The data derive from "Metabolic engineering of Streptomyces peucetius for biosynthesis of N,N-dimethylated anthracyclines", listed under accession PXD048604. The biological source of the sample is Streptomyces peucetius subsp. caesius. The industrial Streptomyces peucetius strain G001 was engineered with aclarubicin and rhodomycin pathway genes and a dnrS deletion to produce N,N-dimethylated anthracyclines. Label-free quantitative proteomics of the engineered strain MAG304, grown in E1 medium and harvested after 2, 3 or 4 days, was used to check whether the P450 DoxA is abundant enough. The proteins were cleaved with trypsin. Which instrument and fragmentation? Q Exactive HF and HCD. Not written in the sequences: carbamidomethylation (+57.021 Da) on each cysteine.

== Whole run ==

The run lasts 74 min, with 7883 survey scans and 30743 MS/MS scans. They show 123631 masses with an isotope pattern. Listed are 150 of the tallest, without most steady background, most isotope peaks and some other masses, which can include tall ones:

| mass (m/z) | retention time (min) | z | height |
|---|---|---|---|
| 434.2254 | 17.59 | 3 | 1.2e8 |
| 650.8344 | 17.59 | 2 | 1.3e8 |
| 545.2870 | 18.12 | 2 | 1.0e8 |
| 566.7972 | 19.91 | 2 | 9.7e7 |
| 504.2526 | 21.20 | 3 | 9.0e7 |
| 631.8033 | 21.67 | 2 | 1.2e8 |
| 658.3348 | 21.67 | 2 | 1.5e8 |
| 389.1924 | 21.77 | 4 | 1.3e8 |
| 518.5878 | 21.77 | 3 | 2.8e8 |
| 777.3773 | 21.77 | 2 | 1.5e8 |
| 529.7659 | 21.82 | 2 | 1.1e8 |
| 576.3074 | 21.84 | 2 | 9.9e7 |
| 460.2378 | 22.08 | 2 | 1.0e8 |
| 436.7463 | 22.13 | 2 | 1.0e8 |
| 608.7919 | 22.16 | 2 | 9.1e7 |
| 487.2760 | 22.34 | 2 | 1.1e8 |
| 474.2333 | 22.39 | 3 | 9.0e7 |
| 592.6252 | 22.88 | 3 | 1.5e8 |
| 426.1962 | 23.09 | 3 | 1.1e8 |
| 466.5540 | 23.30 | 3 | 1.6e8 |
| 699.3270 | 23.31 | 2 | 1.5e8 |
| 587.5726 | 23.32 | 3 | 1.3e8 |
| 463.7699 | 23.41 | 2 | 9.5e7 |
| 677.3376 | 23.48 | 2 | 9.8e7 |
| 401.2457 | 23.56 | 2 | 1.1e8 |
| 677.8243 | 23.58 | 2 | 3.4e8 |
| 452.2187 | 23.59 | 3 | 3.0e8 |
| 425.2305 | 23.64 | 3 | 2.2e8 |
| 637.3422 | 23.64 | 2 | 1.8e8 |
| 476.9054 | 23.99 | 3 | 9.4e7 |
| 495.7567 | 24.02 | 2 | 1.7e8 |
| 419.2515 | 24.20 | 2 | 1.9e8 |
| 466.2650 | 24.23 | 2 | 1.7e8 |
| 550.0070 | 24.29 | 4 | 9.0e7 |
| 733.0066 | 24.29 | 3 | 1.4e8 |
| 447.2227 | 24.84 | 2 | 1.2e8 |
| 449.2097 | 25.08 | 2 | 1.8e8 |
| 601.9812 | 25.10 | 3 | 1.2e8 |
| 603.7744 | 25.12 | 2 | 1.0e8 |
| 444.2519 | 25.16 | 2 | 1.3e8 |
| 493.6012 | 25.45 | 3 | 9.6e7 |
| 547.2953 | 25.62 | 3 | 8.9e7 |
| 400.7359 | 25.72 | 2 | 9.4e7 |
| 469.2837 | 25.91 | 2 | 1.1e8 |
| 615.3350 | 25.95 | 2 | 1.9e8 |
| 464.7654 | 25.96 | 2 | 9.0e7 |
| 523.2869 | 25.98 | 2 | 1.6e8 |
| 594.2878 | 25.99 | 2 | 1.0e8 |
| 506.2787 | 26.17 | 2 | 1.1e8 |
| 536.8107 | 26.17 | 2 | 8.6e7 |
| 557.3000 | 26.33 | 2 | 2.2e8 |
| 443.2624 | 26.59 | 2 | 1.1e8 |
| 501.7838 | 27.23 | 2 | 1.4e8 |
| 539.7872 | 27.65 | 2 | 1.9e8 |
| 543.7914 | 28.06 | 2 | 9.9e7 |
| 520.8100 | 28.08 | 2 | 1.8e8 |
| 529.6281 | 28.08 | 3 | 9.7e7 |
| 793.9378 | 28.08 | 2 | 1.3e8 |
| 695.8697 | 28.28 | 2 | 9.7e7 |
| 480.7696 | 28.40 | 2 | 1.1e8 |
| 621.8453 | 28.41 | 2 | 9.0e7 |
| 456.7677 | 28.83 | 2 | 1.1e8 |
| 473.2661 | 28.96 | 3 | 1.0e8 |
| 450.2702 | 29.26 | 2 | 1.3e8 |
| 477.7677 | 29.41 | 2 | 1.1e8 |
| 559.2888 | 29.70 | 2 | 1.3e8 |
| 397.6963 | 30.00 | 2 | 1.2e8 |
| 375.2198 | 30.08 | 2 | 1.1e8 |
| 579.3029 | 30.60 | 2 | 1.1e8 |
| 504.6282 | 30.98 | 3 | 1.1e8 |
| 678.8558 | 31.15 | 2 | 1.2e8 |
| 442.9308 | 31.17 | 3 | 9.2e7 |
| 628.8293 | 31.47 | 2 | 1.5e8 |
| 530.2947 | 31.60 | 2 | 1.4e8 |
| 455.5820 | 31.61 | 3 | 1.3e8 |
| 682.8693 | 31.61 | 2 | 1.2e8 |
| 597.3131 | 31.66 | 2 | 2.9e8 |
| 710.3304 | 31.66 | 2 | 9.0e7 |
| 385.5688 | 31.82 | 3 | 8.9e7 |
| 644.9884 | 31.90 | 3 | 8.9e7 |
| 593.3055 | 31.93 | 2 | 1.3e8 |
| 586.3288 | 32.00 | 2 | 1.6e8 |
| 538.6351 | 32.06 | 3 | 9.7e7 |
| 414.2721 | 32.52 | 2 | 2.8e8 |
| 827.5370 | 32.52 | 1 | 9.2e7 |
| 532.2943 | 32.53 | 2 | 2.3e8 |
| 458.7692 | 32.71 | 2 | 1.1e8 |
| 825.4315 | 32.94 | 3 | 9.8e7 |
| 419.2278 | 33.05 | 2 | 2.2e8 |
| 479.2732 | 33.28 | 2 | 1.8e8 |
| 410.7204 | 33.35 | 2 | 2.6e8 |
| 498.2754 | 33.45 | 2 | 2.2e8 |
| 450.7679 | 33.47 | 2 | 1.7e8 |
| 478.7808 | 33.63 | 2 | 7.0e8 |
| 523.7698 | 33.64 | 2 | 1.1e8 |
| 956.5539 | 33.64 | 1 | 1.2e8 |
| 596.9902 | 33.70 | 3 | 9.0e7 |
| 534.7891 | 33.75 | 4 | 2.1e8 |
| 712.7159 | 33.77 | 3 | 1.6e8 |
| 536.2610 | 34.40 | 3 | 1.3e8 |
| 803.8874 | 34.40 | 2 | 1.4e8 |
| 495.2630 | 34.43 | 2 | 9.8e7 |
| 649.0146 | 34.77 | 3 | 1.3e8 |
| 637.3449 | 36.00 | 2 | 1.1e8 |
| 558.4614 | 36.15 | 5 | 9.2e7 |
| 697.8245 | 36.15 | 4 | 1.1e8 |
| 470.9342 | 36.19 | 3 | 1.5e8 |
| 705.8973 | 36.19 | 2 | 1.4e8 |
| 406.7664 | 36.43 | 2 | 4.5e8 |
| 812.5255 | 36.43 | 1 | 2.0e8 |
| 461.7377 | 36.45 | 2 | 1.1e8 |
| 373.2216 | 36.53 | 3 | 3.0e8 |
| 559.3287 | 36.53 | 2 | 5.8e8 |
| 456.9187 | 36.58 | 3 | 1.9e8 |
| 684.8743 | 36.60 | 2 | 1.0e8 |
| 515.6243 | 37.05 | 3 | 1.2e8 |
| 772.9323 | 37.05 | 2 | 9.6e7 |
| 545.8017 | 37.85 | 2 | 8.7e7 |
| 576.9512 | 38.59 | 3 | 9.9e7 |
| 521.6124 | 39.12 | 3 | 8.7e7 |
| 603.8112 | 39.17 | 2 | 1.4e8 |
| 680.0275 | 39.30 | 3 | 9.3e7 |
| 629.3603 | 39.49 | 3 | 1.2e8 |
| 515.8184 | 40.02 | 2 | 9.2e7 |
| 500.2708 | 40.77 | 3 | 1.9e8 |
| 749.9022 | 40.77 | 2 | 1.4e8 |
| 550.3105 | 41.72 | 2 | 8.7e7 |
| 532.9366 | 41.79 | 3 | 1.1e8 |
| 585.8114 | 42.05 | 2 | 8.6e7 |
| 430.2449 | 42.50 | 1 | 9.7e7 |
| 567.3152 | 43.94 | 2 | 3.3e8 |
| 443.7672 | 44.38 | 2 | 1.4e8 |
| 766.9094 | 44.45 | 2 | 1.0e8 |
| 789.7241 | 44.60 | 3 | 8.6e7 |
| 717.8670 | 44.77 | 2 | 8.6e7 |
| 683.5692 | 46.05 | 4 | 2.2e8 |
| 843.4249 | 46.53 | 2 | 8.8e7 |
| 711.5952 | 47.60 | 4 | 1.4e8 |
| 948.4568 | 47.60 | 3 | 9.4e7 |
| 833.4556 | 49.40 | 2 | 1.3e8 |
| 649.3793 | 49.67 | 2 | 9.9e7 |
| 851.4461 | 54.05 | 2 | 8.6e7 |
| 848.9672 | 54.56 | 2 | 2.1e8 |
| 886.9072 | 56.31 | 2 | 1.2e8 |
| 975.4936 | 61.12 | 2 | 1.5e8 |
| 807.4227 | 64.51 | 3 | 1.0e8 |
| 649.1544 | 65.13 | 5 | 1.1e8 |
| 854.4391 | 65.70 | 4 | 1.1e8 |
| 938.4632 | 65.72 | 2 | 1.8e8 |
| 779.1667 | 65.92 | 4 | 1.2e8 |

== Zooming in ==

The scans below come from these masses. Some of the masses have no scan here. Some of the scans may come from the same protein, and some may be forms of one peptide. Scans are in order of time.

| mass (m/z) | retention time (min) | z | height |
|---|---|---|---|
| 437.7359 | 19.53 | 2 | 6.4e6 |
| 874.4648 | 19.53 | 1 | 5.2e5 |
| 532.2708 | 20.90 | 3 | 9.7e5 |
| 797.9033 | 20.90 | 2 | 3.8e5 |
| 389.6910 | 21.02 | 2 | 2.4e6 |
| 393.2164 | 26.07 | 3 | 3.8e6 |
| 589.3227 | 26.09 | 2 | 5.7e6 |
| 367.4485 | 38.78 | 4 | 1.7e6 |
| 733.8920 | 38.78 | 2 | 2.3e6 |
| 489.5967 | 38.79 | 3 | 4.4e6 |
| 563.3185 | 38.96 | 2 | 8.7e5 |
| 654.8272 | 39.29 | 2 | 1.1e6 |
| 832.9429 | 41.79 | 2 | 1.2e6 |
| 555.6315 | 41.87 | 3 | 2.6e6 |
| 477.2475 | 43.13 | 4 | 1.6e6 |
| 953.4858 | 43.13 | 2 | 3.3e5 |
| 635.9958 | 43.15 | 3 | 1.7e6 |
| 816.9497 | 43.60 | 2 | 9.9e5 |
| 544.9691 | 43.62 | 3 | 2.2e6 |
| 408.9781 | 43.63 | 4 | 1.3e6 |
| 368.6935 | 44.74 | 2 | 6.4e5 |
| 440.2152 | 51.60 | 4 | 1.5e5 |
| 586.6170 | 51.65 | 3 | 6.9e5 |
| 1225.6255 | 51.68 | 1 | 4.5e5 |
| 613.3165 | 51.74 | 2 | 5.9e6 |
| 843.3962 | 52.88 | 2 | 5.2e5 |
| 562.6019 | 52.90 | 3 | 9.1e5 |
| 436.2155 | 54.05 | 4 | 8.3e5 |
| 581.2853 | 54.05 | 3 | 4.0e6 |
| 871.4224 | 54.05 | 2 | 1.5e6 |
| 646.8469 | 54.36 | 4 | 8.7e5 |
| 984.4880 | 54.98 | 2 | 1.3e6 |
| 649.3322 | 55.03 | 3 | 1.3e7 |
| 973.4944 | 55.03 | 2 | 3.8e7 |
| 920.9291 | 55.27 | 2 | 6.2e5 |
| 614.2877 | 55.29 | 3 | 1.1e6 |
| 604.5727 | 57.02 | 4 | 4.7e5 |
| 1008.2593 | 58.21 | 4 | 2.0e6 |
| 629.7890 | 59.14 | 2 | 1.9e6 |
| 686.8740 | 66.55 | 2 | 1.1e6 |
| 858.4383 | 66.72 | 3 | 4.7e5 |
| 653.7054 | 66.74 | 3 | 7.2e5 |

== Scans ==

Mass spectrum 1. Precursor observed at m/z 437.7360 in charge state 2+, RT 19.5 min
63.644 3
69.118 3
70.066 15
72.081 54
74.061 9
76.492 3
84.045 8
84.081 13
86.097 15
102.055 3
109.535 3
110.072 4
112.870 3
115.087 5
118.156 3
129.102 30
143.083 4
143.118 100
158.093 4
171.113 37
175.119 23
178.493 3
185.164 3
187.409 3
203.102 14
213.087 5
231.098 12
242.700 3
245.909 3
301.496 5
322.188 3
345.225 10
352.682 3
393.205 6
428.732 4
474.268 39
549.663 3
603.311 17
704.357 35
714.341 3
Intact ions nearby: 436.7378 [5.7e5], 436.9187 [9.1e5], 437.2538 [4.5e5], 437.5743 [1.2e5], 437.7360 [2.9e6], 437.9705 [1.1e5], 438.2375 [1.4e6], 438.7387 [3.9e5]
Assignments:
175.119 y1+
345.225 y3+
474.268 y4+
603.311 y5+
704.357 y6+
352.682 y6++
171.113 b2+
158.093 y1-NH3+
143.118 a2+
428.732 p-H2O++
203.102 internal-TE-CO
213.087 internal-TE-H2O
231.098 internal-TE
72.081 Imm-V
74.061 Imm-T
84.045 Imm-E-H2O
102.055 Imm-E
Candidate: AVTEEAVR, secure, 99%
Source protein: DUF6421 family protein (OGH68_04270, A0ABY6I411)

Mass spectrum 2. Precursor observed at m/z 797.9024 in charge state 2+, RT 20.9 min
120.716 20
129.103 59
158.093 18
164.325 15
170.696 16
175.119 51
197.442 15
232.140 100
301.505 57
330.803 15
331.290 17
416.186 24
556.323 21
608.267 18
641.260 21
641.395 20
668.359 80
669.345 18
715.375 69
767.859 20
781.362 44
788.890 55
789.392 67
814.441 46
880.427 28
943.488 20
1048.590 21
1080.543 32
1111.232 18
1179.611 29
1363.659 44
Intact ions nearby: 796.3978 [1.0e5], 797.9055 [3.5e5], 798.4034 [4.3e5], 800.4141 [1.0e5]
Assignments:
175.119 y1+
232.140 y2+
715.375 y7+
814.441 y8+
943.488 y9+
1080.543 y10+
1179.611 y11+
668.359 y12++
416.186 b4+
781.362 b7+
880.427 b8+
1363.659 b13+
158.093 y1-NH3+
788.890 p-H2O++
789.392 p-NH3++
Candidate: SGDRVHEVPVTGEGR, secure, 99%

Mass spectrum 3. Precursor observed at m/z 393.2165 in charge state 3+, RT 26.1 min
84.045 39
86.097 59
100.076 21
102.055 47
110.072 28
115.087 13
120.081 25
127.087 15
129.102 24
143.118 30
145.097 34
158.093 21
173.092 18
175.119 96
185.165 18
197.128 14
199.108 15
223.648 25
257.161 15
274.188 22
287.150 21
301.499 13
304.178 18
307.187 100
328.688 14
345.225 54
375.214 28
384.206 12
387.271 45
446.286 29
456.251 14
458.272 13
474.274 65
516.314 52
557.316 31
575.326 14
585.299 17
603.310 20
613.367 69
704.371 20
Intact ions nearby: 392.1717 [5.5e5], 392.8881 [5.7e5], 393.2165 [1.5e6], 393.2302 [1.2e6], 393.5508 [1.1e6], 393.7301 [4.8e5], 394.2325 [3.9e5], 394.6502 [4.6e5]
Relative to scan 1, the neutral mass is about 303.17 Da heavier. The peaks in common include that scan's y1+, y3+ and y5+.
Assignments:
175.119 y1+
274.188 y2+
345.225 y3+
603.310 y5+
304.178 b2+
375.214 b3+
575.326 b5+
704.371 b6+
158.093 y1-NH3+
257.161 y2-NH3+
456.251 y4-H2O+
585.299 y5-H2O+
287.150 b2-NH3+
557.316 b5-H2O+
84.045 Imm-E-H2O
102.055 Imm-E
120.081 Imm-F
Candidate: FRAVTEEAVR, secure, 99%
Source protein: DUF6421 family protein (OGH68_04270, A0ABY6I411)

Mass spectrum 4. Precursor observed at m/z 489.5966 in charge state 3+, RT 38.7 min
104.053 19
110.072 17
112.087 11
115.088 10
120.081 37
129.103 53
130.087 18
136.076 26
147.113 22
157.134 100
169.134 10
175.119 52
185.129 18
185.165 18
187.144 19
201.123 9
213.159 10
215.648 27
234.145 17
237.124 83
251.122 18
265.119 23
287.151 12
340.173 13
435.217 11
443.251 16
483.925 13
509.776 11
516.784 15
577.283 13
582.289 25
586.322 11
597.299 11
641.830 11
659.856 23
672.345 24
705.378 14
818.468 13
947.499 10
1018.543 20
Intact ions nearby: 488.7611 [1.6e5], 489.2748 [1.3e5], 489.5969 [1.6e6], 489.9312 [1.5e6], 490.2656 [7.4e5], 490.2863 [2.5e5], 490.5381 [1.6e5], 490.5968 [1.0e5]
Assignments:
175.119 y1+
215.648 y3++
443.251 y8++
516.784 y9++
435.217 b3+
582.289 b4+
340.173 b5++
597.299 b10++
672.345 y6-NH3+
586.322 y10-NH3++
659.856 y11-NH3++
251.122 a2+
104.053 Imm-M
112.087 Imm-R-NH3
120.081 Imm-F
Candidate: MFRFPVSGDRVR, probable, 95%
Source protein: DUF6421 family protein (OGH68_04270, A0ABY6I411)
Probable co-eluting peptide: AITYAELKDEVSK (3+, m/z 489.60): y1+ 147.113, b2+ 185.129, y2+ 234.145, y5+ 577.283, y6+ 705.378, y7+ 818.468, y8+ 947.499, y9+ 1018.543

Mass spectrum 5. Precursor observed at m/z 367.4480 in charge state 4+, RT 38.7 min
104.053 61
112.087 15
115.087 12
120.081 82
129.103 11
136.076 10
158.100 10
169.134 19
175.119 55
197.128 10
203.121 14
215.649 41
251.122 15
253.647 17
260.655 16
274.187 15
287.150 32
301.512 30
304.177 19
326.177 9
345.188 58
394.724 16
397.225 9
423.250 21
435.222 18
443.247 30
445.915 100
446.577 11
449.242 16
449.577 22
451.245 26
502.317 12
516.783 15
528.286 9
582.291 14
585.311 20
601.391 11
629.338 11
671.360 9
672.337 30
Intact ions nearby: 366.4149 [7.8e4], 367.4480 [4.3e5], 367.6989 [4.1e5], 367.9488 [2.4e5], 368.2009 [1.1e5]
The same neutral mass as scan 4, at another charge and at about the same time. Shared peaks include that scan's b3+, b4+, y1+, y3++, y8++ and y9++.
Assignments:
175.119 y1+
274.187 y2+
215.649 y3++
345.188 y6++
394.724 y7++
443.247 y8++
516.783 y9++
445.915 y11+++
435.222 b3+
582.291 b4+
528.286 y4-NH3+
585.311 y5-NH3+
671.360 y6-H2O+
672.337 y6-NH3+
251.122 a2+
169.134 internal-PV-CO
197.128 internal-PV
304.177 internal-FR
451.245 internal-FRF
104.053 Imm-M
112.087 Imm-R-NH3
120.081 Imm-F
Candidate: MFRFPVSGDRVR, secure, 99%
Source protein: DUF6421 family protein (OGH68_04270, A0ABY6I411)

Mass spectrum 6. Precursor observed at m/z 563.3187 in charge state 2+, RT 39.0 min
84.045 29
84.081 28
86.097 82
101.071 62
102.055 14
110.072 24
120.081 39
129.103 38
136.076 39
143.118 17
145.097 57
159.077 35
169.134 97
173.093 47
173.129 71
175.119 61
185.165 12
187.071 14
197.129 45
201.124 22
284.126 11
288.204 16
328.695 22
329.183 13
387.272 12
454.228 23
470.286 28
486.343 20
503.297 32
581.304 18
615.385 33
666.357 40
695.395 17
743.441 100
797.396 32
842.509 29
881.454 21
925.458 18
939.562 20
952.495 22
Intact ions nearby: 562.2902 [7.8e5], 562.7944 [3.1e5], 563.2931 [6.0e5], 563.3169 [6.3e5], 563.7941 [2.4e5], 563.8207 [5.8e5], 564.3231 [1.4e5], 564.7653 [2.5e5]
Assignments:
175.119 y1+
288.204 y2+
387.272 y3+
486.343 y4+
615.385 y5+
743.441 y6+
842.509 y7+
939.562 y8+
470.286 y8++
187.071 b2+
284.126 b3+
159.077 a2+
454.228 internal-PVQE
84.045 Imm-E-H2O
86.097 Imm-L/I
101.071 Imm-Q
102.055 Imm-E
Candidate: DAPVQEVVLR, secure, 99%
Probable co-eluting peptide: SLQMYSGALR (2+, m/z 563.29): b2+ 201.124, b3+ 329.183, y5+ 503.297, y6+ 666.357, y7+ 797.396, y8+ 925.458

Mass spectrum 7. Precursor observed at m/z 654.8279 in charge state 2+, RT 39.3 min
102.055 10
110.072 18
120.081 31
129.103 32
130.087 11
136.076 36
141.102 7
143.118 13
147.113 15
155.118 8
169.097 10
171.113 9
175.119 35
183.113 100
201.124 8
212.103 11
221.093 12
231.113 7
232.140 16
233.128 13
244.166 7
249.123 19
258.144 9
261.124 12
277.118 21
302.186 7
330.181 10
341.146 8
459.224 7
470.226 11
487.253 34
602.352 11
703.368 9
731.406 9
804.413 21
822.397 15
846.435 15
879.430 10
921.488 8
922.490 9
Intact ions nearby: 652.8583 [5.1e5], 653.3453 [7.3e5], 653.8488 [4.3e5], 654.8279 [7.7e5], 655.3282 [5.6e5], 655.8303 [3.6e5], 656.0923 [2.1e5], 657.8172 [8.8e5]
Assignments:
175.119 y1+
232.140 y2+
703.368 y7+
804.413 y8+
277.118 b2+
249.123 a2+
102.055 Imm-E
120.081 Imm-F
Candidate: FEEVTTALADGR, probable, 90%; or YGLEDEGVALSR, outside chance, 5%

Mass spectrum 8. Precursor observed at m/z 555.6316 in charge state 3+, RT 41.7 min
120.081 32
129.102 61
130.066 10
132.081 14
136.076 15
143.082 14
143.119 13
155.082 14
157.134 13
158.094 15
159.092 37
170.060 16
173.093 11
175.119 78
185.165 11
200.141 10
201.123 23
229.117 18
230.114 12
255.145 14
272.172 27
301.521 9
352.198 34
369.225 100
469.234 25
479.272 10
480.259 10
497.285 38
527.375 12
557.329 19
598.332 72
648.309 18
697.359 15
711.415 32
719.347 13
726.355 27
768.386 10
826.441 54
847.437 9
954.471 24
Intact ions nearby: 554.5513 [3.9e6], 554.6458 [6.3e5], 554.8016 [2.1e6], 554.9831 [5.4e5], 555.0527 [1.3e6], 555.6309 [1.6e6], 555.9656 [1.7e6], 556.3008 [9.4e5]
Assignments:
175.119 y1+
272.172 y2+
369.225 y3+
497.285 y4+
598.332 y5+
711.415 y6+
826.441 y7+
726.355 b7+
954.471 b9+
697.359 b13++
158.094 y1-NH3+
255.145 y2-NH3+
352.198 y3-NH3+
479.272 y4-H2O+
480.259 y4-NH3+
155.082 internal-GP
200.141 internal-AK
201.123 internal-LD-CO
229.117 internal-LD
230.114 internal-TQ
159.092 Imm-W
Candidate: WAKGPDALDLTQPPR, secure, 99%
Source protein: DUF6421 family protein (OGH68_04270, A0ABY6I411)

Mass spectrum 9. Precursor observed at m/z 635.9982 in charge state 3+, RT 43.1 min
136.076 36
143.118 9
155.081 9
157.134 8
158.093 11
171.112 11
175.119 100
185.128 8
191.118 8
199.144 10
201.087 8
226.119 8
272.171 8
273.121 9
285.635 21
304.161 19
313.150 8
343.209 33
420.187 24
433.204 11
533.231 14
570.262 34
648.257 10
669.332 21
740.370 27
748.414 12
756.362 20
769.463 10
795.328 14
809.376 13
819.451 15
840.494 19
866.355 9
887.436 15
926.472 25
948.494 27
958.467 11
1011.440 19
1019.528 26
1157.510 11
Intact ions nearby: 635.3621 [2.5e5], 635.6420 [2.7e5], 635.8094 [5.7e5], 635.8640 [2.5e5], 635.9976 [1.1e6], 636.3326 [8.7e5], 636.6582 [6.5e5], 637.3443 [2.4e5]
Assignments:
175.119 y1+
304.161 y2+
433.204 y3+
570.262 y4+
285.635 y4++
669.332 y5+
740.370 y6+
887.436 y7+
958.467 y8+
185.128 b2+
748.414 b6+
819.451 b7+
948.494 b8+
1019.528 b9+
158.093 y1-NH3+
157.134 a2+
143.118 internal-AV-CO
171.112 internal-AV
201.087 internal-AE
136.076 Imm-Y
Candidate: IARPFYAEAFAVHEER, probable, 90%

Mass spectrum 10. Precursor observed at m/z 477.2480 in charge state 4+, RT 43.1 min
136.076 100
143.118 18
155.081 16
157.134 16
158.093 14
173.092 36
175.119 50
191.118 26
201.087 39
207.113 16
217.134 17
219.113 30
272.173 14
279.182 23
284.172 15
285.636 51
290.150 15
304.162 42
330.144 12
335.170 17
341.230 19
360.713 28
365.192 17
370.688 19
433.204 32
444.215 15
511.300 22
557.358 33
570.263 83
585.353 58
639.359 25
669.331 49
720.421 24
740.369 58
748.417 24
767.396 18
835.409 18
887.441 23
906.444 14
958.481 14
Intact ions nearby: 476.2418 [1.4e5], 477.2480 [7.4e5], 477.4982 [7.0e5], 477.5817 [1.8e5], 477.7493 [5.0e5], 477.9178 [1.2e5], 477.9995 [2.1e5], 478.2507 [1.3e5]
Same neutral mass as scan 9, at another charge and at about the same time. The peaks in common include that scan's y2+, y3+, y4+, y4++, y5+, y6+, y7+ and y8+.
Assignments:
175.119 y1+
304.162 y2+
433.204 y3+
570.263 y4+
285.636 y4++
669.331 y5+
335.170 y5++
740.369 y6+
370.688 y6++
887.441 y7+
958.481 y8+
341.230 b3+
585.353 b5+
748.417 b6+
158.093 y1-NH3+
284.172 b5-H2O++
157.134 a2+
557.358 a5+
720.421 a6+
173.092 internal-AE-CO
191.118 internal-AF-CO
201.087 internal-AE
219.113 internal-AF
290.150 internal-AFA
136.076 Imm-Y
Candidate: IARPFYAEAFAVHEER, secure, 99%

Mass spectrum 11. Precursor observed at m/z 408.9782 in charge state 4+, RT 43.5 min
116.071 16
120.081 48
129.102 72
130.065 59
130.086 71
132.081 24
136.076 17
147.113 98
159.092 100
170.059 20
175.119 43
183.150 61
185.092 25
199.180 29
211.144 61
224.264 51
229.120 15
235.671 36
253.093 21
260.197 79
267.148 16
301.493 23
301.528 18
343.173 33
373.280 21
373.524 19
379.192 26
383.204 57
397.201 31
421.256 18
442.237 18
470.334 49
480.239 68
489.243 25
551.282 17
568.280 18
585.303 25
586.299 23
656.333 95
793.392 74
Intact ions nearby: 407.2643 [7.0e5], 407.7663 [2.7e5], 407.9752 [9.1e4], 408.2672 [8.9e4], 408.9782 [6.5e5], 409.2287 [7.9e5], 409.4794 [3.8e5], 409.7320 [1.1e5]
Assignments:
147.113 y1+
260.197 y2+
373.280 y3+
470.334 y4+
235.671 y4++
343.173 b3+
442.237 b4+
656.333 b6+
793.392 b7+
397.201 b7++
489.243 b9++
129.102 y1-H2O+
130.086 y1-NH3+
480.239 b9-H2O++
183.150 internal-PL-CO
185.092 internal-PS
211.144 internal-PL
253.093 internal-DH
159.092 Imm-W
Candidate: ADRVVDHPSWPLLK, secure, 99%
Source protein: DUF6421 family protein (OGH68_04270, A0ABY6I411)

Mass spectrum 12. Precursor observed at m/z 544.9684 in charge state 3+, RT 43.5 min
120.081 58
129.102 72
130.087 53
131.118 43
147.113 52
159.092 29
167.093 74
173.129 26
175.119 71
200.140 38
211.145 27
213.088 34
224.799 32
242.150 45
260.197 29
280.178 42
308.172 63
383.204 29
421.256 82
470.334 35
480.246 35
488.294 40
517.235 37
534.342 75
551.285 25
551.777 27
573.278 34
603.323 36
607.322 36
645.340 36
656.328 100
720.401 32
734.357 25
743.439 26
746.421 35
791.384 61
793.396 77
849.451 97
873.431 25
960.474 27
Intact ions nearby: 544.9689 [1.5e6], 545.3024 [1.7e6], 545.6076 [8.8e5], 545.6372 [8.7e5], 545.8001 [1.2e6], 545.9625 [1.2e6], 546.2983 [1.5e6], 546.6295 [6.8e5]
Same neutral mass as scan 11, in a different charge state and at about the same time. Recurring here: scan 11's b7+, y1+, y2+ and y4+.
Assignments:
147.113 y1+
260.197 y2+
470.334 y4+
743.439 y6+
793.396 b7+
129.102 y1-H2O+
130.087 y1-NH3+
873.431 b8-NH3+
573.278 b10-H2O++
159.092 Imm-W
Candidate: ADRVVDHPSWPLLK, probable, 90%
Source protein: DUF6421 family protein (OGH68_04270, A0ABY6I411)

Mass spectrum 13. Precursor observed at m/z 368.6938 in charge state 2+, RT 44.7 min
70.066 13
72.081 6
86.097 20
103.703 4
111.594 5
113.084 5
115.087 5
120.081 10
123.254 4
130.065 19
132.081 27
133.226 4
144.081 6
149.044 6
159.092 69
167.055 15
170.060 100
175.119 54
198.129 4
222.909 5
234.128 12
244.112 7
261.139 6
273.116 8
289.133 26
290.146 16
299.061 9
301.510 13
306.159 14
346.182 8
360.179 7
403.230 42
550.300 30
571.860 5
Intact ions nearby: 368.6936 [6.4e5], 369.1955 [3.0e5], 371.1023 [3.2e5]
Assignments: nothing assigned
Candidate: unidentified

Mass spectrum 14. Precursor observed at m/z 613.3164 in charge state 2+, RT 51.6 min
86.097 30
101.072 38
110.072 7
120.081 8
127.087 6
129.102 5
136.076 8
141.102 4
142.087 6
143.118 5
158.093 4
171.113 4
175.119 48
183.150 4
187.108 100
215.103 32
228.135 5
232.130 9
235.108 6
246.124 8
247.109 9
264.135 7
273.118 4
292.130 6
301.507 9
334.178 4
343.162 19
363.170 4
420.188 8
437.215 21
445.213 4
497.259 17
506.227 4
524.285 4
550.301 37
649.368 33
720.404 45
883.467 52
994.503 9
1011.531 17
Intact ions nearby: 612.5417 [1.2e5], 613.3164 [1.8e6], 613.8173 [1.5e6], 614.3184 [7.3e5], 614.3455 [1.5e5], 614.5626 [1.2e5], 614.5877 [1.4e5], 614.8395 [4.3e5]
Assignments:
175.119 y1+
437.215 y3+
550.301 y4+
649.368 y5+
720.404 y6+
883.467 y7+
1011.531 y8+
215.103 b2+
343.162 b3+
506.227 b4+
158.093 y1-NH3+
273.118 y2-NH3+
420.188 y3-NH3+
994.503 y8-NH3+
497.259 y8-H2O++
187.108 a2+
143.118 internal-AV-CO
171.113 internal-AV
228.135 internal-VQ
235.108 internal-YA
264.135 internal-QY-CO
292.130 internal-QY
334.178 internal-YAV
363.170 internal-QYA
86.097 Imm-L/I
101.072 Imm-Q
120.081 Imm-F
136.076 Imm-Y
Candidate: DVQYAVLFDR, secure, 99%
Source protein: DUF6421 family protein (OGH68_04270, A0ABY6I411)

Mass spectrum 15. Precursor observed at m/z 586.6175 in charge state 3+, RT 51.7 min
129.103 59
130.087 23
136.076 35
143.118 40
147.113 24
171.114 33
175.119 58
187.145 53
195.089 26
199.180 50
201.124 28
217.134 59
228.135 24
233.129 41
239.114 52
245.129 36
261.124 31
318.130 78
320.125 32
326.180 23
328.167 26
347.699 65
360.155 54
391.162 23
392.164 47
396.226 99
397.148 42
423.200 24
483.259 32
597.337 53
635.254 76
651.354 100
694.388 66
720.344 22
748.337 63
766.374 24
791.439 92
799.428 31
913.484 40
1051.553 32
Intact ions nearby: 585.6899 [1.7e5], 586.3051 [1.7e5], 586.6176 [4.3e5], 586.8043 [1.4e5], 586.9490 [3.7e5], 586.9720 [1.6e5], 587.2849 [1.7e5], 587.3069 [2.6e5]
Assignments:
147.113 y1+
651.354 y5+
326.180 y5++
766.374 y6+
239.114 b2+
635.254 b6+
318.130 b6++
748.337 b7+
423.200 b8++
129.103 y1-H2O+
130.087 y1-NH3+
720.344 a7+
360.155 internal-PFD
392.164 internal-PFM[+15.9949]
397.148 internal-SHGD
Candidate: THSHGDLPFDPFM[+15.9949]IK, secure, 99%
Source protein: DUF6421 family protein (OGH68_04270, A0ABY6I411)

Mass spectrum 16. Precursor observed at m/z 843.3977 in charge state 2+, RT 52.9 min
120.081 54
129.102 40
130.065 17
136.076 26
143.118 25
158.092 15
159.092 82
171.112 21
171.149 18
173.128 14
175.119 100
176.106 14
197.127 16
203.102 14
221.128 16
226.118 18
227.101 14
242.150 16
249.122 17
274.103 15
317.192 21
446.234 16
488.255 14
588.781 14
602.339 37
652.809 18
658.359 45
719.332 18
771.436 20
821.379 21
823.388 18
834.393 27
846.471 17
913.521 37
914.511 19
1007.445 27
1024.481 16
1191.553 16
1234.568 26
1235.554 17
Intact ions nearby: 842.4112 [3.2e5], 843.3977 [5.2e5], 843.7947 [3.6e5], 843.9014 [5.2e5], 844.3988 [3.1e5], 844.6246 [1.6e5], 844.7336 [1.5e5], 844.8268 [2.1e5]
Assignments:
175.119 y1+
317.192 y3+
446.234 y4+
602.339 y5+
1024.481 y8+
719.332 y12++
249.122 b2+
158.092 y1-NH3+
1007.445 y8-NH3+
588.781 y10-H2O++
1234.568 y11-NH3+
221.128 a2+
834.393 p-H2O++
143.118 internal-GI-CO
171.112 internal-GI
120.081 Imm-F
159.092 Imm-W
Candidate: FTWGGIFCDREAAR, probable, 85%
Source protein: DUF6421 family protein (OGH68_04270, A0ABY6I411)

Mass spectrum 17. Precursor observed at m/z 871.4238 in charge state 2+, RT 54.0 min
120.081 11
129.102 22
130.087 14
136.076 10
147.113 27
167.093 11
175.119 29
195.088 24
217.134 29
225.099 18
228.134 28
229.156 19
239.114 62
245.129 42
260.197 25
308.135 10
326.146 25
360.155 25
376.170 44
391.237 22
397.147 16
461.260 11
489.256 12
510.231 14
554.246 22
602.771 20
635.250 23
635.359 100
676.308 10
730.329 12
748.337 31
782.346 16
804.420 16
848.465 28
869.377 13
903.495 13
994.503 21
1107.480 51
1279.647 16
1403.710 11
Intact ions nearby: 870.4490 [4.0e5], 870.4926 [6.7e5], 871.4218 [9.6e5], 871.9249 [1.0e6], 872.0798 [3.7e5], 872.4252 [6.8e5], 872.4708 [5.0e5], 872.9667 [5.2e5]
Against scan 15, this peptide measures about 16.00 Da lighter. The peaks in common include scan 15's b2+, b6+, b7+ and y1+. Moved by the same mass: scan 15's y5+ to 635.359.
Assignments:
147.113 y1+
260.197 y2+
391.237 y3+
635.359 y5+
994.503 y8+
1279.647 y11+
239.114 b2+
326.146 b3+
635.250 b6+
748.337 b7+
1107.480 b10+
554.246 b10++
602.771 b11++
676.308 b12++
129.102 y1-H2O+
130.087 y1-NH3+
308.135 b3-H2O+
730.329 b7-H2O+
167.093 internal-HG-CO
195.088 internal-HG
217.134 internal-PF-CO
225.099 internal-HS
245.129 internal-PF
360.155 internal-PFD
376.170 internal-PFM
397.147 internal-SHGD
489.256 internal-PFMI
120.081 Imm-F
Candidate: THSHGDLPFDPFMIK, secure, 99%
Source protein: DUF6421 family protein (OGH68_04270, A0ABY6I411)

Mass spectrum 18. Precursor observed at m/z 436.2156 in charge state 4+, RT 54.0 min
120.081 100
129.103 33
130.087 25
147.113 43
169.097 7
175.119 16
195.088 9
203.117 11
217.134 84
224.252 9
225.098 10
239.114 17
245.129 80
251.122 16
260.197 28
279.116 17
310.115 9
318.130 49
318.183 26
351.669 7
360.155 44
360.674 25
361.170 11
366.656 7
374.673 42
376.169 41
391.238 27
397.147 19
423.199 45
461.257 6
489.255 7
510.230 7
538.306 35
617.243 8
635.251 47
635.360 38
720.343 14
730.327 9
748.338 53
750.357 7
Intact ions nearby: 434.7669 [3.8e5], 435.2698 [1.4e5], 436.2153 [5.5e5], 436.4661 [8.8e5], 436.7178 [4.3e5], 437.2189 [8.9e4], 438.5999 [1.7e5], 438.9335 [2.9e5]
The same neutral mass as scan 17, in a different charge state and at about the same time. Recurring here: that scan's b2+, b6+, b7+, y1+, y2+, y3+ and y5+.
Assignments:
147.113 y1+
260.197 y2+
391.238 y3+
538.306 y4+
635.360 y5+
318.183 y5++
239.114 b2+
635.251 b6+
318.130 b6++
748.338 b7+
374.673 b7++
423.199 b8++
129.103 y1-H2O+
130.087 y1-NH3+
617.243 b6-H2O+
730.327 b7-H2O+
720.343 a7+
195.088 internal-HG
217.134 internal-PF-CO
225.098 internal-HS
245.129 internal-PF
251.122 internal-FM-CO
279.116 internal-FM
310.115 internal-HGD
360.155 internal-PFD
376.169 internal-PFM
397.147 internal-SHGD
489.255 internal-PFMI
120.081 Imm-F
Candidate: THSHGDLPFDPFMIK, secure, 99%
Source protein: DUF6421 family protein (OGH68_04270, A0ABY6I411)

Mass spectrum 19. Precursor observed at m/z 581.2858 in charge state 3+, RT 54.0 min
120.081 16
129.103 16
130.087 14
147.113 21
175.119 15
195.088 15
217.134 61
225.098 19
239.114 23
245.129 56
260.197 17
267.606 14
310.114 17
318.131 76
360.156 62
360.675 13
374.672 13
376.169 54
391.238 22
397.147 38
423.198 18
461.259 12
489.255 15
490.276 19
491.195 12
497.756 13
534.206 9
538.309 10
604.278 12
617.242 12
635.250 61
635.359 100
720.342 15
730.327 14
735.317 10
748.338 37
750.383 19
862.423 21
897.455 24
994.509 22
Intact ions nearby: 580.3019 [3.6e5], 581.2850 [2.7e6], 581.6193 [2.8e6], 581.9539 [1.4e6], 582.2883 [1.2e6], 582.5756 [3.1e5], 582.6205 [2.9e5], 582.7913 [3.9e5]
The same neutral mass as scan 18, at another charge and at about the same time. Recurring here: that scan's b7+, b7++, b8++, y1+, y2+, y3+, y4+ and y5+.
Assignments:
147.113 y1+
260.197 y2+
391.238 y3+
538.309 y4+
635.359 y5+
750.383 y6+
897.455 y7+
994.509 y8+
497.756 y8++
239.114 b2+
635.250 b6+
318.131 b6++
748.338 b7+
374.672 b7++
423.198 b8++
129.103 y1-H2O+
130.087 y1-NH3+
617.242 b6-H2O+
730.327 b7-H2O+
720.342 a7+
195.088 internal-HG
217.134 internal-PF-CO
225.098 internal-HS
245.129 internal-PF
310.114 internal-HGD
360.156 internal-PFD
376.169 internal-PFM
397.147 internal-SHGD
489.255 internal-PFMI
491.195 internal-DPFM
604.278 internal-PFDPF
735.317 internal-PFDPFM
120.081 Imm-F
Candidate: THSHGDLPFDPFMIK, secure, 99%
Source protein: DUF6421 family protein (OGH68_04270, A0ABY6I411)

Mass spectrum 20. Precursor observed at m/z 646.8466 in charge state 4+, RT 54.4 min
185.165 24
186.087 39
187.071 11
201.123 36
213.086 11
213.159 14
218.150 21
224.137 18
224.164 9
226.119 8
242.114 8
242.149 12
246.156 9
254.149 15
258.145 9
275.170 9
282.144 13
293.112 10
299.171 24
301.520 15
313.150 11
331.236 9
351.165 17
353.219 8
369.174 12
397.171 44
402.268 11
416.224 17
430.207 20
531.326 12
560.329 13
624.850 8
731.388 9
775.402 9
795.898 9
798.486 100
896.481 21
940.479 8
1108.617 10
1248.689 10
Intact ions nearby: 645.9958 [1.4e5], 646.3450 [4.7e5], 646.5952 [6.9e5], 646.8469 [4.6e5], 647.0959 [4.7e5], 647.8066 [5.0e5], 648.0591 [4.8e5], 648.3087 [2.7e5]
Assignments: nothing assigned
Candidate: no reliable match

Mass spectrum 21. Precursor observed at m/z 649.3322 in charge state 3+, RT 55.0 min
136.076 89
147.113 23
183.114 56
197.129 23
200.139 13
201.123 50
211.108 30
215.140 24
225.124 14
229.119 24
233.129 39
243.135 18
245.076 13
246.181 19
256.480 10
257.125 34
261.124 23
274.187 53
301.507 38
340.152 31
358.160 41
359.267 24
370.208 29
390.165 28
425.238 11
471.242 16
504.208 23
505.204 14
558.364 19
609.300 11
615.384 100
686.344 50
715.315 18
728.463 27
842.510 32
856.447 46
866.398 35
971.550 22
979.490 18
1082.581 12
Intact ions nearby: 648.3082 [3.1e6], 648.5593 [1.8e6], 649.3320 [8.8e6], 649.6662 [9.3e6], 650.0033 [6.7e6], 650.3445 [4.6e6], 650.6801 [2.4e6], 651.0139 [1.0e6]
Assignments:
147.113 y1+
246.181 y2+
359.267 y3+
558.364 y5+
615.384 y6+
728.463 y7+
842.510 y8+
971.550 y9+
229.119 b2+
358.160 b3+
471.242 b4+
715.315 b6+
211.108 b2-H2O+
340.152 b3-H2O+
201.123 a2+
215.140 internal-EI-CO
225.124 internal-EI-H2O
233.129 internal-PY-CO
243.135 internal-EI
245.076 internal-ED
257.125 internal-GAQ
261.124 internal-PY
370.208 internal-LGAQ
390.165 internal-PYE
504.208 internal-PYEN
136.076 Imm-Y
Candidate: EVEIEDPYENLGAQLVK, secure, 99%

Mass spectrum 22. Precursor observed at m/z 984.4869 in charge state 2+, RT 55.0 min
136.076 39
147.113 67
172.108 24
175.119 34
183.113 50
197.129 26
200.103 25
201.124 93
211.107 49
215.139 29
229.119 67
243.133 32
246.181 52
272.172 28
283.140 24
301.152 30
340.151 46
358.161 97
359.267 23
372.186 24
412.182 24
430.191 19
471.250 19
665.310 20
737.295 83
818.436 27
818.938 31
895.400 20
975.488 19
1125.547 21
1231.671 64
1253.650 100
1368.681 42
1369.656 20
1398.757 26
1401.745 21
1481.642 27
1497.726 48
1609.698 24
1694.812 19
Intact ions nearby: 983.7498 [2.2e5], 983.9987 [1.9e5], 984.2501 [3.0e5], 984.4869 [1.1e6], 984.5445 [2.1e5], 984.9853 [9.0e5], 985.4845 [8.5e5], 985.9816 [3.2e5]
Against scan 21, this peptide measures about 21.98 Da heavier. Recurring here: that scan's b2+, b3+, b4+, y1+, y2+ and y3+. Moved by the same mass: scan 21's b6+ to 737.295.
Assignments:
147.113 y1+
246.181 y2+
359.267 y3+
1231.671 y11+
1497.726 y13+
229.119 b2+
358.161 b3+
471.250 b4+
737.295 b6+
1481.642 b13+
1609.698 b14+
211.107 b2-H2O+
340.151 b3-H2O+
201.124 a2+
975.488 p-H2O++
172.108 internal-AQ-CO
200.103 internal-AQ
215.139 internal-EI-CO
243.133 internal-EI
136.076 Imm-Y
Candidate: EVEIEDPYENLGAQLVK with a sodium ion in place of a proton (+21.982 Da) (unlocalised), probable, 90%

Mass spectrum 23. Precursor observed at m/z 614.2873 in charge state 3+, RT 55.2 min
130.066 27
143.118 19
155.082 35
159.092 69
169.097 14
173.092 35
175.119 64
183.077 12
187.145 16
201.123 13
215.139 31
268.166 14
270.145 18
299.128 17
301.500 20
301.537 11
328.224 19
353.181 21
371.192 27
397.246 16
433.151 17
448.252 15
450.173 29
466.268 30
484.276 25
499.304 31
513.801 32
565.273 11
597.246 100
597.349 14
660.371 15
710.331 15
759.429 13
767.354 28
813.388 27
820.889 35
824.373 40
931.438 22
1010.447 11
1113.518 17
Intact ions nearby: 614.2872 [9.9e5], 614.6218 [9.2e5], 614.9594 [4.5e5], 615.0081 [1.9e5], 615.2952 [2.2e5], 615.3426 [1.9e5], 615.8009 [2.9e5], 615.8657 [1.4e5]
Assignments:
175.119 y1+
450.173 y3+
597.246 y4+
299.128 y4++
710.331 y5+
767.354 y6+
824.373 y7+
1010.447 y8+
820.889 y13++
433.151 y3-NH3+
183.077 b2-H2O+
565.273 b5-H2O+
813.388 b7-H2O+
1113.518 b10-H2O+
173.092 a2+
270.145 a3+
169.097 internal-AP
159.092 Imm-W
Candidate: EAPERFTWGGIFCDR, secure, 99%
Source protein: DUF6421 family protein (OGH68_04270, A0ABY6I411)

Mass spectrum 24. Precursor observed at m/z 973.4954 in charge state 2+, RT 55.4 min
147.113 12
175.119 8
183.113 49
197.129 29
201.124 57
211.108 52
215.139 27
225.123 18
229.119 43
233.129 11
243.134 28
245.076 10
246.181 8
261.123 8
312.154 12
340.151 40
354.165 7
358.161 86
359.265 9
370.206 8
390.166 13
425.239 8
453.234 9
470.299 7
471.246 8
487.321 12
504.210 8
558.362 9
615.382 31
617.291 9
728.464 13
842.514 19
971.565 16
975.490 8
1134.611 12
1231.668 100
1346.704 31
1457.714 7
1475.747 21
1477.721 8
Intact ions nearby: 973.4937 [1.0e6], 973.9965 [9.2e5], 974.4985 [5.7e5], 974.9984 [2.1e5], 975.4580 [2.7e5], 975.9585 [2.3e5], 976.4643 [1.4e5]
The same neutral mass as scan 21, at another charge and at about the same time. Shared peaks include scan 21's y1+, y2+, y3+, y5+, y6+, y7+, y8+ and y9+.
Assignments:
147.113 y1+
246.181 y2+
359.265 y3+
487.321 y4+
558.362 y5+
615.382 y6+
728.464 y7+
842.514 y8+
971.565 y9+
1134.611 y10+
1231.668 y11+
1346.704 y12+
1475.747 y13+
229.119 b2+
358.161 b3+
471.246 b4+
470.299 y4-NH3+
1457.714 y13-H2O+
211.108 b2-H2O+
340.151 b3-H2O+
453.234 b4-H2O+
201.124 a2+
215.139 internal-EI-CO
225.123 internal-EI-H2O
233.129 internal-PY-CO
243.134 internal-EI
245.076 internal-ED
261.123 internal-PY
370.206 internal-LGAQ
390.166 internal-PYE
504.210 internal-PYEN
617.291 internal-PYENL
Candidate: EVEIEDPYENLGAQLVK, secure, 99%

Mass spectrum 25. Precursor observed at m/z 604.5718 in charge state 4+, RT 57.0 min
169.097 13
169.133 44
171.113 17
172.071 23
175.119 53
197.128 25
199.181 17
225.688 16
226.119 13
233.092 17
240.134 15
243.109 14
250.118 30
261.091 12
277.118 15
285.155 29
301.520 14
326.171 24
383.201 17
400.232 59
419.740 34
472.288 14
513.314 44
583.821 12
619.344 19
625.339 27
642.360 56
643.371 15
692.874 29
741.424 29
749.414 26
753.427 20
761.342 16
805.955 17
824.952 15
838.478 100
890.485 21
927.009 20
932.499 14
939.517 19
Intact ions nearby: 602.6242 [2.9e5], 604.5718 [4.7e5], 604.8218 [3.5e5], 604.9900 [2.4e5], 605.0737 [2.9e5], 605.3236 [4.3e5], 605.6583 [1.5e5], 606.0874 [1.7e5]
Assignments:
175.119 y1+
625.339 y5+
753.427 y6+
890.485 y7+
583.821 y9++
619.344 y10++
692.874 y11++
749.414 y12++
805.955 y13++
927.009 y16++
261.091 b2-NH3+
250.118 a2+
243.109 internal-GGQ
285.155 internal-GLGG
Candidate: NYDGLGGQLLFAYLHKHDVVR, secure, 99%
Source protein: DUF6421 family protein (OGH68_04270, A0ABY6I411)

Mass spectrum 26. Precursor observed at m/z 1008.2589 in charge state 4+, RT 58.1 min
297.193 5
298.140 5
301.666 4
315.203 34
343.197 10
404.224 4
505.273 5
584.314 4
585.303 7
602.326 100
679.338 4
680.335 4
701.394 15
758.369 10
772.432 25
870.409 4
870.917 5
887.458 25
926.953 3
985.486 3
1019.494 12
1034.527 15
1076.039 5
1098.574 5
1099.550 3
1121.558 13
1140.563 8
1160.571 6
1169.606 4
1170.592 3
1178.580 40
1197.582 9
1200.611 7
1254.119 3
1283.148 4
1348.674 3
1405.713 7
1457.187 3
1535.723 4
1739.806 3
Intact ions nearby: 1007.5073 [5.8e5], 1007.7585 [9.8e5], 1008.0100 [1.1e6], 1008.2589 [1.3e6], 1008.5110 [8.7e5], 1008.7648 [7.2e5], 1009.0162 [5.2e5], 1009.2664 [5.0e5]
Assignments:
404.224 y4+
505.273 y5+
602.326 y6+
301.666 y6++
701.394 y7+
772.432 y8+
887.458 y9+
1034.527 y10+
1121.558 y11+
1178.580 y12+
1348.674 y14+
1405.713 y15+
343.197 b4+
584.314 y6-H2O+
585.303 y6-NH3+
1160.571 y12-H2O+
315.203 a4+
Candidate: ATGLPGEGPQVM[+15.9949]VIHHEQADLGQLEGGIGSFDAVPTGTAR at M+1, favoured, 80%

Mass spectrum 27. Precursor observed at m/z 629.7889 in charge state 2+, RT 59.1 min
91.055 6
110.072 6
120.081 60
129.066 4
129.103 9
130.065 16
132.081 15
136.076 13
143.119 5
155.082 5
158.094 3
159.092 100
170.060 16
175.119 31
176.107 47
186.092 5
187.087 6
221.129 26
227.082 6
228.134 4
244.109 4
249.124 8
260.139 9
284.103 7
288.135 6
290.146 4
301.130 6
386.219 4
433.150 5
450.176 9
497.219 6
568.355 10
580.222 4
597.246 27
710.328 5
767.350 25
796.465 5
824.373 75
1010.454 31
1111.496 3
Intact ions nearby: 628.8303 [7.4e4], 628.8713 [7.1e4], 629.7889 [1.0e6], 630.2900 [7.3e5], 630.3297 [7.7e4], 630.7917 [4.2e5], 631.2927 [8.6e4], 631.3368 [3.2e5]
Relative to scan 23, this peptide measures about 582.28 Da lighter. Shared peaks include scan 23's y1+, y3+, y4+, y5+, y6+, y7+ and y8+.
Assignments:
175.119 y1+
290.146 y2+
450.176 y3+
597.246 y4+
710.328 y5+
767.350 y6+
824.373 y7+
1010.454 y8+
1111.496 y9+
249.124 b2+
158.094 y1-NH3+
433.150 y3-NH3+
580.222 y4-NH3+
497.219 y8-NH3++
221.129 a2+
228.134 internal-GGI
244.109 internal-WG
260.139 internal-TW-CO
288.135 internal-TW
301.130 internal-WGG
120.081 Imm-F
159.092 Imm-W
Candidate: FTWGGIFCDR, secure, 99%
Source protein: DUF6421 family protein (OGH68_04270, A0ABY6I411)

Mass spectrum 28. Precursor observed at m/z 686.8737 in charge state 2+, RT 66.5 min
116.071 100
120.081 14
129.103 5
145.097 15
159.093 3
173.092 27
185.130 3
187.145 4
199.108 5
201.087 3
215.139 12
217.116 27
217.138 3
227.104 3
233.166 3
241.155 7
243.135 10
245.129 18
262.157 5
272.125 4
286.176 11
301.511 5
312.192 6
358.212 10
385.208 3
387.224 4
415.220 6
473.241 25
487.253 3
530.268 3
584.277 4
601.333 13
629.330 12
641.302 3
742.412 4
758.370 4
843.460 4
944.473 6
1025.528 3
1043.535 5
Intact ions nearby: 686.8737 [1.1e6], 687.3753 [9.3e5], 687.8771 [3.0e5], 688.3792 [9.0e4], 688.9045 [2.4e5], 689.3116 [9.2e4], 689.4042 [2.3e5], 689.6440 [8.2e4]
Assignments:
116.071 y1+
217.116 y2+
173.092 b2+
286.176 b3+
415.220 b4+
944.473 b9+
1043.535 b10+
199.108 y2-H2O+
312.192 y3-H2O+
843.460 y8-H2O+
1025.528 b10-H2O+
145.097 a2+
387.224 a4+
185.130 internal-AI
187.145 internal-LT-CO
215.139 internal-LT
227.104 internal-EP
243.135 internal-IE
245.129 internal-PF
272.125 internal-DGV
358.212 internal-PFL
385.208 internal-LDGV
473.241 internal-PFLD
487.253 internal-IEPF
629.330 internal-PFLDGV
120.081 Imm-F
Candidate: TAIEPFLDGVLTP, secure, 99%

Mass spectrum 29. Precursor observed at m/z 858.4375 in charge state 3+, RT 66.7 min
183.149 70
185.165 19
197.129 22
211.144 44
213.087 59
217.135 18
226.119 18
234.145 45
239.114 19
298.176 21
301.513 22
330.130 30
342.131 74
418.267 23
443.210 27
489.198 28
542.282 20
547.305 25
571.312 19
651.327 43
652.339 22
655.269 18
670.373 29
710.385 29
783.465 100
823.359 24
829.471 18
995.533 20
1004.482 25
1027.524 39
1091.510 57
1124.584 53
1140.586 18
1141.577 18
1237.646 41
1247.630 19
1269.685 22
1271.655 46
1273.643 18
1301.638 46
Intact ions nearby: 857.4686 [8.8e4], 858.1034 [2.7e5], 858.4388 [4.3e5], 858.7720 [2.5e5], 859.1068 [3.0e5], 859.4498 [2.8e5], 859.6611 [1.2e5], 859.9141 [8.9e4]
Assignments:
234.145 y2+
418.267 y4+
547.305 y5+
710.385 y6+
1004.482 y8+
1091.510 y9+
1301.638 y11+
651.327 y11++
571.312 b5+
670.373 b6+
783.465 b7+
995.533 b9+
1124.584 b10+
1271.655 b11+
1237.646 y11-CH4SO+
183.149 internal-LP-CO
211.144 internal-LP
213.087 internal-PD
298.176 internal-PLS
330.130 internal-VDD
342.131 internal-PDE
489.198 internal-PDEF
Candidate: KLVDDVLPDEFPLSM[+15.9949]FYEALSK at M+1, secure, 99%
Source protein: DUF6421 family protein (OGH68_04270, A0ABY6I411)

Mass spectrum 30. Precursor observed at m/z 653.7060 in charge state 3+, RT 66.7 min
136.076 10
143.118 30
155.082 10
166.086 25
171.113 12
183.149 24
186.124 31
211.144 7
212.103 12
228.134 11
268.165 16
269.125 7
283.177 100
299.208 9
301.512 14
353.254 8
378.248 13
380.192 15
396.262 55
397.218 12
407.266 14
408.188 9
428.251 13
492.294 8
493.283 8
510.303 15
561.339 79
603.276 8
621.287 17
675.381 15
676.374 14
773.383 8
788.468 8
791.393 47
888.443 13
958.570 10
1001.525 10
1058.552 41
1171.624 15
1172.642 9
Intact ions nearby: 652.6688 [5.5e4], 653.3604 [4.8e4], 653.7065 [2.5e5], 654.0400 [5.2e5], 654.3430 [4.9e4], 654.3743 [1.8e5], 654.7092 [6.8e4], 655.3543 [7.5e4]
Assignments:
166.086 y1+
407.266 y3+
561.339 y5+
675.381 y6+
788.468 y7+
958.570 y9+
171.113 b2+
299.208 b3+
428.251 b4+
791.393 b7+
888.443 b8+
1001.525 b9+
1058.552 b10+
1171.624 b11+
773.383 b7-H2O+
143.118 a2+
155.082 internal-PG
183.149 internal-PL-CO
186.124 internal-GK
211.144 internal-PL
212.103 internal-NP
228.134 internal-LN
268.165 internal-PLG
269.125 internal-NPG
283.177 internal-PGK
396.262 internal-PGKL
397.218 internal-NPGK
Candidate: GIKETFDPLGILNPGKLF, secure, 99%

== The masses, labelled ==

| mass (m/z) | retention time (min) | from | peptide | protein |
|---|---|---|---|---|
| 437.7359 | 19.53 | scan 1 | AVTEEAVR | DUF6421 family protein (A0ABY6I411) |
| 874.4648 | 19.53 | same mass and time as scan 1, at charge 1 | AVTEEAVR | DUF6421 family protein (A0ABY6I411) |
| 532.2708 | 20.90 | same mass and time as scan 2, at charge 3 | SGDRVHEVPVTGEGR | - |
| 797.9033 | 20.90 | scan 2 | SGDRVHEVPVTGEGR | - |
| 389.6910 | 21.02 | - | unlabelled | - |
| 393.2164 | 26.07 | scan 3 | FRAVTEEAVR | DUF6421 family protein (A0ABY6I411) |
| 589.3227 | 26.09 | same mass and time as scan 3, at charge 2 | FRAVTEEAVR | DUF6421 family protein (A0ABY6I411) |
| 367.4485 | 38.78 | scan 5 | MFRFPVSGDRVR | DUF6421 family protein (A0ABY6I411) |
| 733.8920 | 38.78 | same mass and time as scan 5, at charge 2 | MFRFPVSGDRVR | DUF6421 family protein (A0ABY6I411) |
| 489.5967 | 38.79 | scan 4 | MFRFPVSGDRVR | DUF6421 family protein (A0ABY6I411) |
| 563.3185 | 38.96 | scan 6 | DAPVQEVVLR | - |
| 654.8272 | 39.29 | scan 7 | FEEVTTALADGR | - |
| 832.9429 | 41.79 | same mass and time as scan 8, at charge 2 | WAKGPDALDLTQPPR | DUF6421 family protein (A0ABY6I411) |
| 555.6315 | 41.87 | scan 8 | WAKGPDALDLTQPPR | DUF6421 family protein (A0ABY6I411) |
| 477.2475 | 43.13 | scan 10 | IARPFYAEAFAVHEER | - |
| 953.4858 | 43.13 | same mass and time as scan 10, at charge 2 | IARPFYAEAFAVHEER | - |
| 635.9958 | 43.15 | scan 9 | IARPFYAEAFAVHEER | - |
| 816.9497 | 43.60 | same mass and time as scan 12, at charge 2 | ADRVVDHPSWPLLK | DUF6421 family protein (A0ABY6I411) |
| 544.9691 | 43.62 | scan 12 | ADRVVDHPSWPLLK | DUF6421 family protein (A0ABY6I411) |
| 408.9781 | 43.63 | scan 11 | ADRVVDHPSWPLLK | DUF6421 family protein (A0ABY6I411) |
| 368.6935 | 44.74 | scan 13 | unlabelled | - |
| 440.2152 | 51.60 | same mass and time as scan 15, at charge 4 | THSHGDLPFDPFM[+15.9949]IK | DUF6421 family protein (A0ABY6I411) |
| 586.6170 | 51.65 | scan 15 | THSHGDLPFDPFM[+15.9949]IK | DUF6421 family protein (A0ABY6I411) |
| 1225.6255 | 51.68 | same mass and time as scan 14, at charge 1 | DVQYAVLFDR | DUF6421 family protein (A0ABY6I411) |
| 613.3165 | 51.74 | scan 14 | DVQYAVLFDR | DUF6421 family protein (A0ABY6I411) |
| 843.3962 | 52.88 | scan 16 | FTWGGIFCDREAAR | DUF6421 family protein (A0ABY6I411) |
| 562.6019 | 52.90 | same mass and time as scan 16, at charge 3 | FTWGGIFCDREAAR | DUF6421 family protein (A0ABY6I411) |
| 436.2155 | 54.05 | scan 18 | THSHGDLPFDPFMIK | DUF6421 family protein (A0ABY6I411) |
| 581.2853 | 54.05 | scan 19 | THSHGDLPFDPFMIK | DUF6421 family protein (A0ABY6I411) |
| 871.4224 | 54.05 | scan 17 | THSHGDLPFDPFMIK | DUF6421 family protein (A0ABY6I411) |
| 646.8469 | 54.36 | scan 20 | unlabelled | - |
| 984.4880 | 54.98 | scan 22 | EVEIEDPYENLGAQLVK and a sodium ion in place of a proton (+21.982 Da), position not fixed by the fragments | - |
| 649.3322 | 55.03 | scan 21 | EVEIEDPYENLGAQLVK | - |
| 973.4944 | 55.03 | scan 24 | EVEIEDPYENLGAQLVK | - |
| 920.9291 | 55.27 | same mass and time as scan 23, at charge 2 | EAPERFTWGGIFCDR | DUF6421 family protein (A0ABY6I411) |
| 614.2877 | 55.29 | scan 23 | EAPERFTWGGIFCDR | DUF6421 family protein (A0ABY6I411) |
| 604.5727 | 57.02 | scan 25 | NYDGLGGQLLFAYLHKHDVVR | DUF6421 family protein (A0ABY6I411) |
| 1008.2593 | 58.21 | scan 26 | ATGLPGEGPQVM[+15.9949]VIHHEQADLGQLEGGIGSFDAVPTGTAR at M+1 (uncertain) | - |
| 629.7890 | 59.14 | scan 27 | FTWGGIFCDR | DUF6421 family protein (A0ABY6I411) |
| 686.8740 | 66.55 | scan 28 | TAIEPFLDGVLTP | - |
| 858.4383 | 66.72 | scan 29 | KLVDDVLPDEFPLSM[+15.9949]FYEALSK at M+1 | DUF6421 family protein (A0ABY6I411) |
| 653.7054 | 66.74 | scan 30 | GIKETFDPLGILNPGKLF | - |

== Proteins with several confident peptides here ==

- Scans 1, 3, 4, 5, 8, 11, 12, 14, 15, 16, 17, 18, 19, 23, 25, 27 and 29: 12 peptides of DUF6421 family protein (OGH68_04270, A0ABY6I411). These scans cover residues 17-30, 194-222, 256-270, 306-348 and 407-443 of its 465 residues.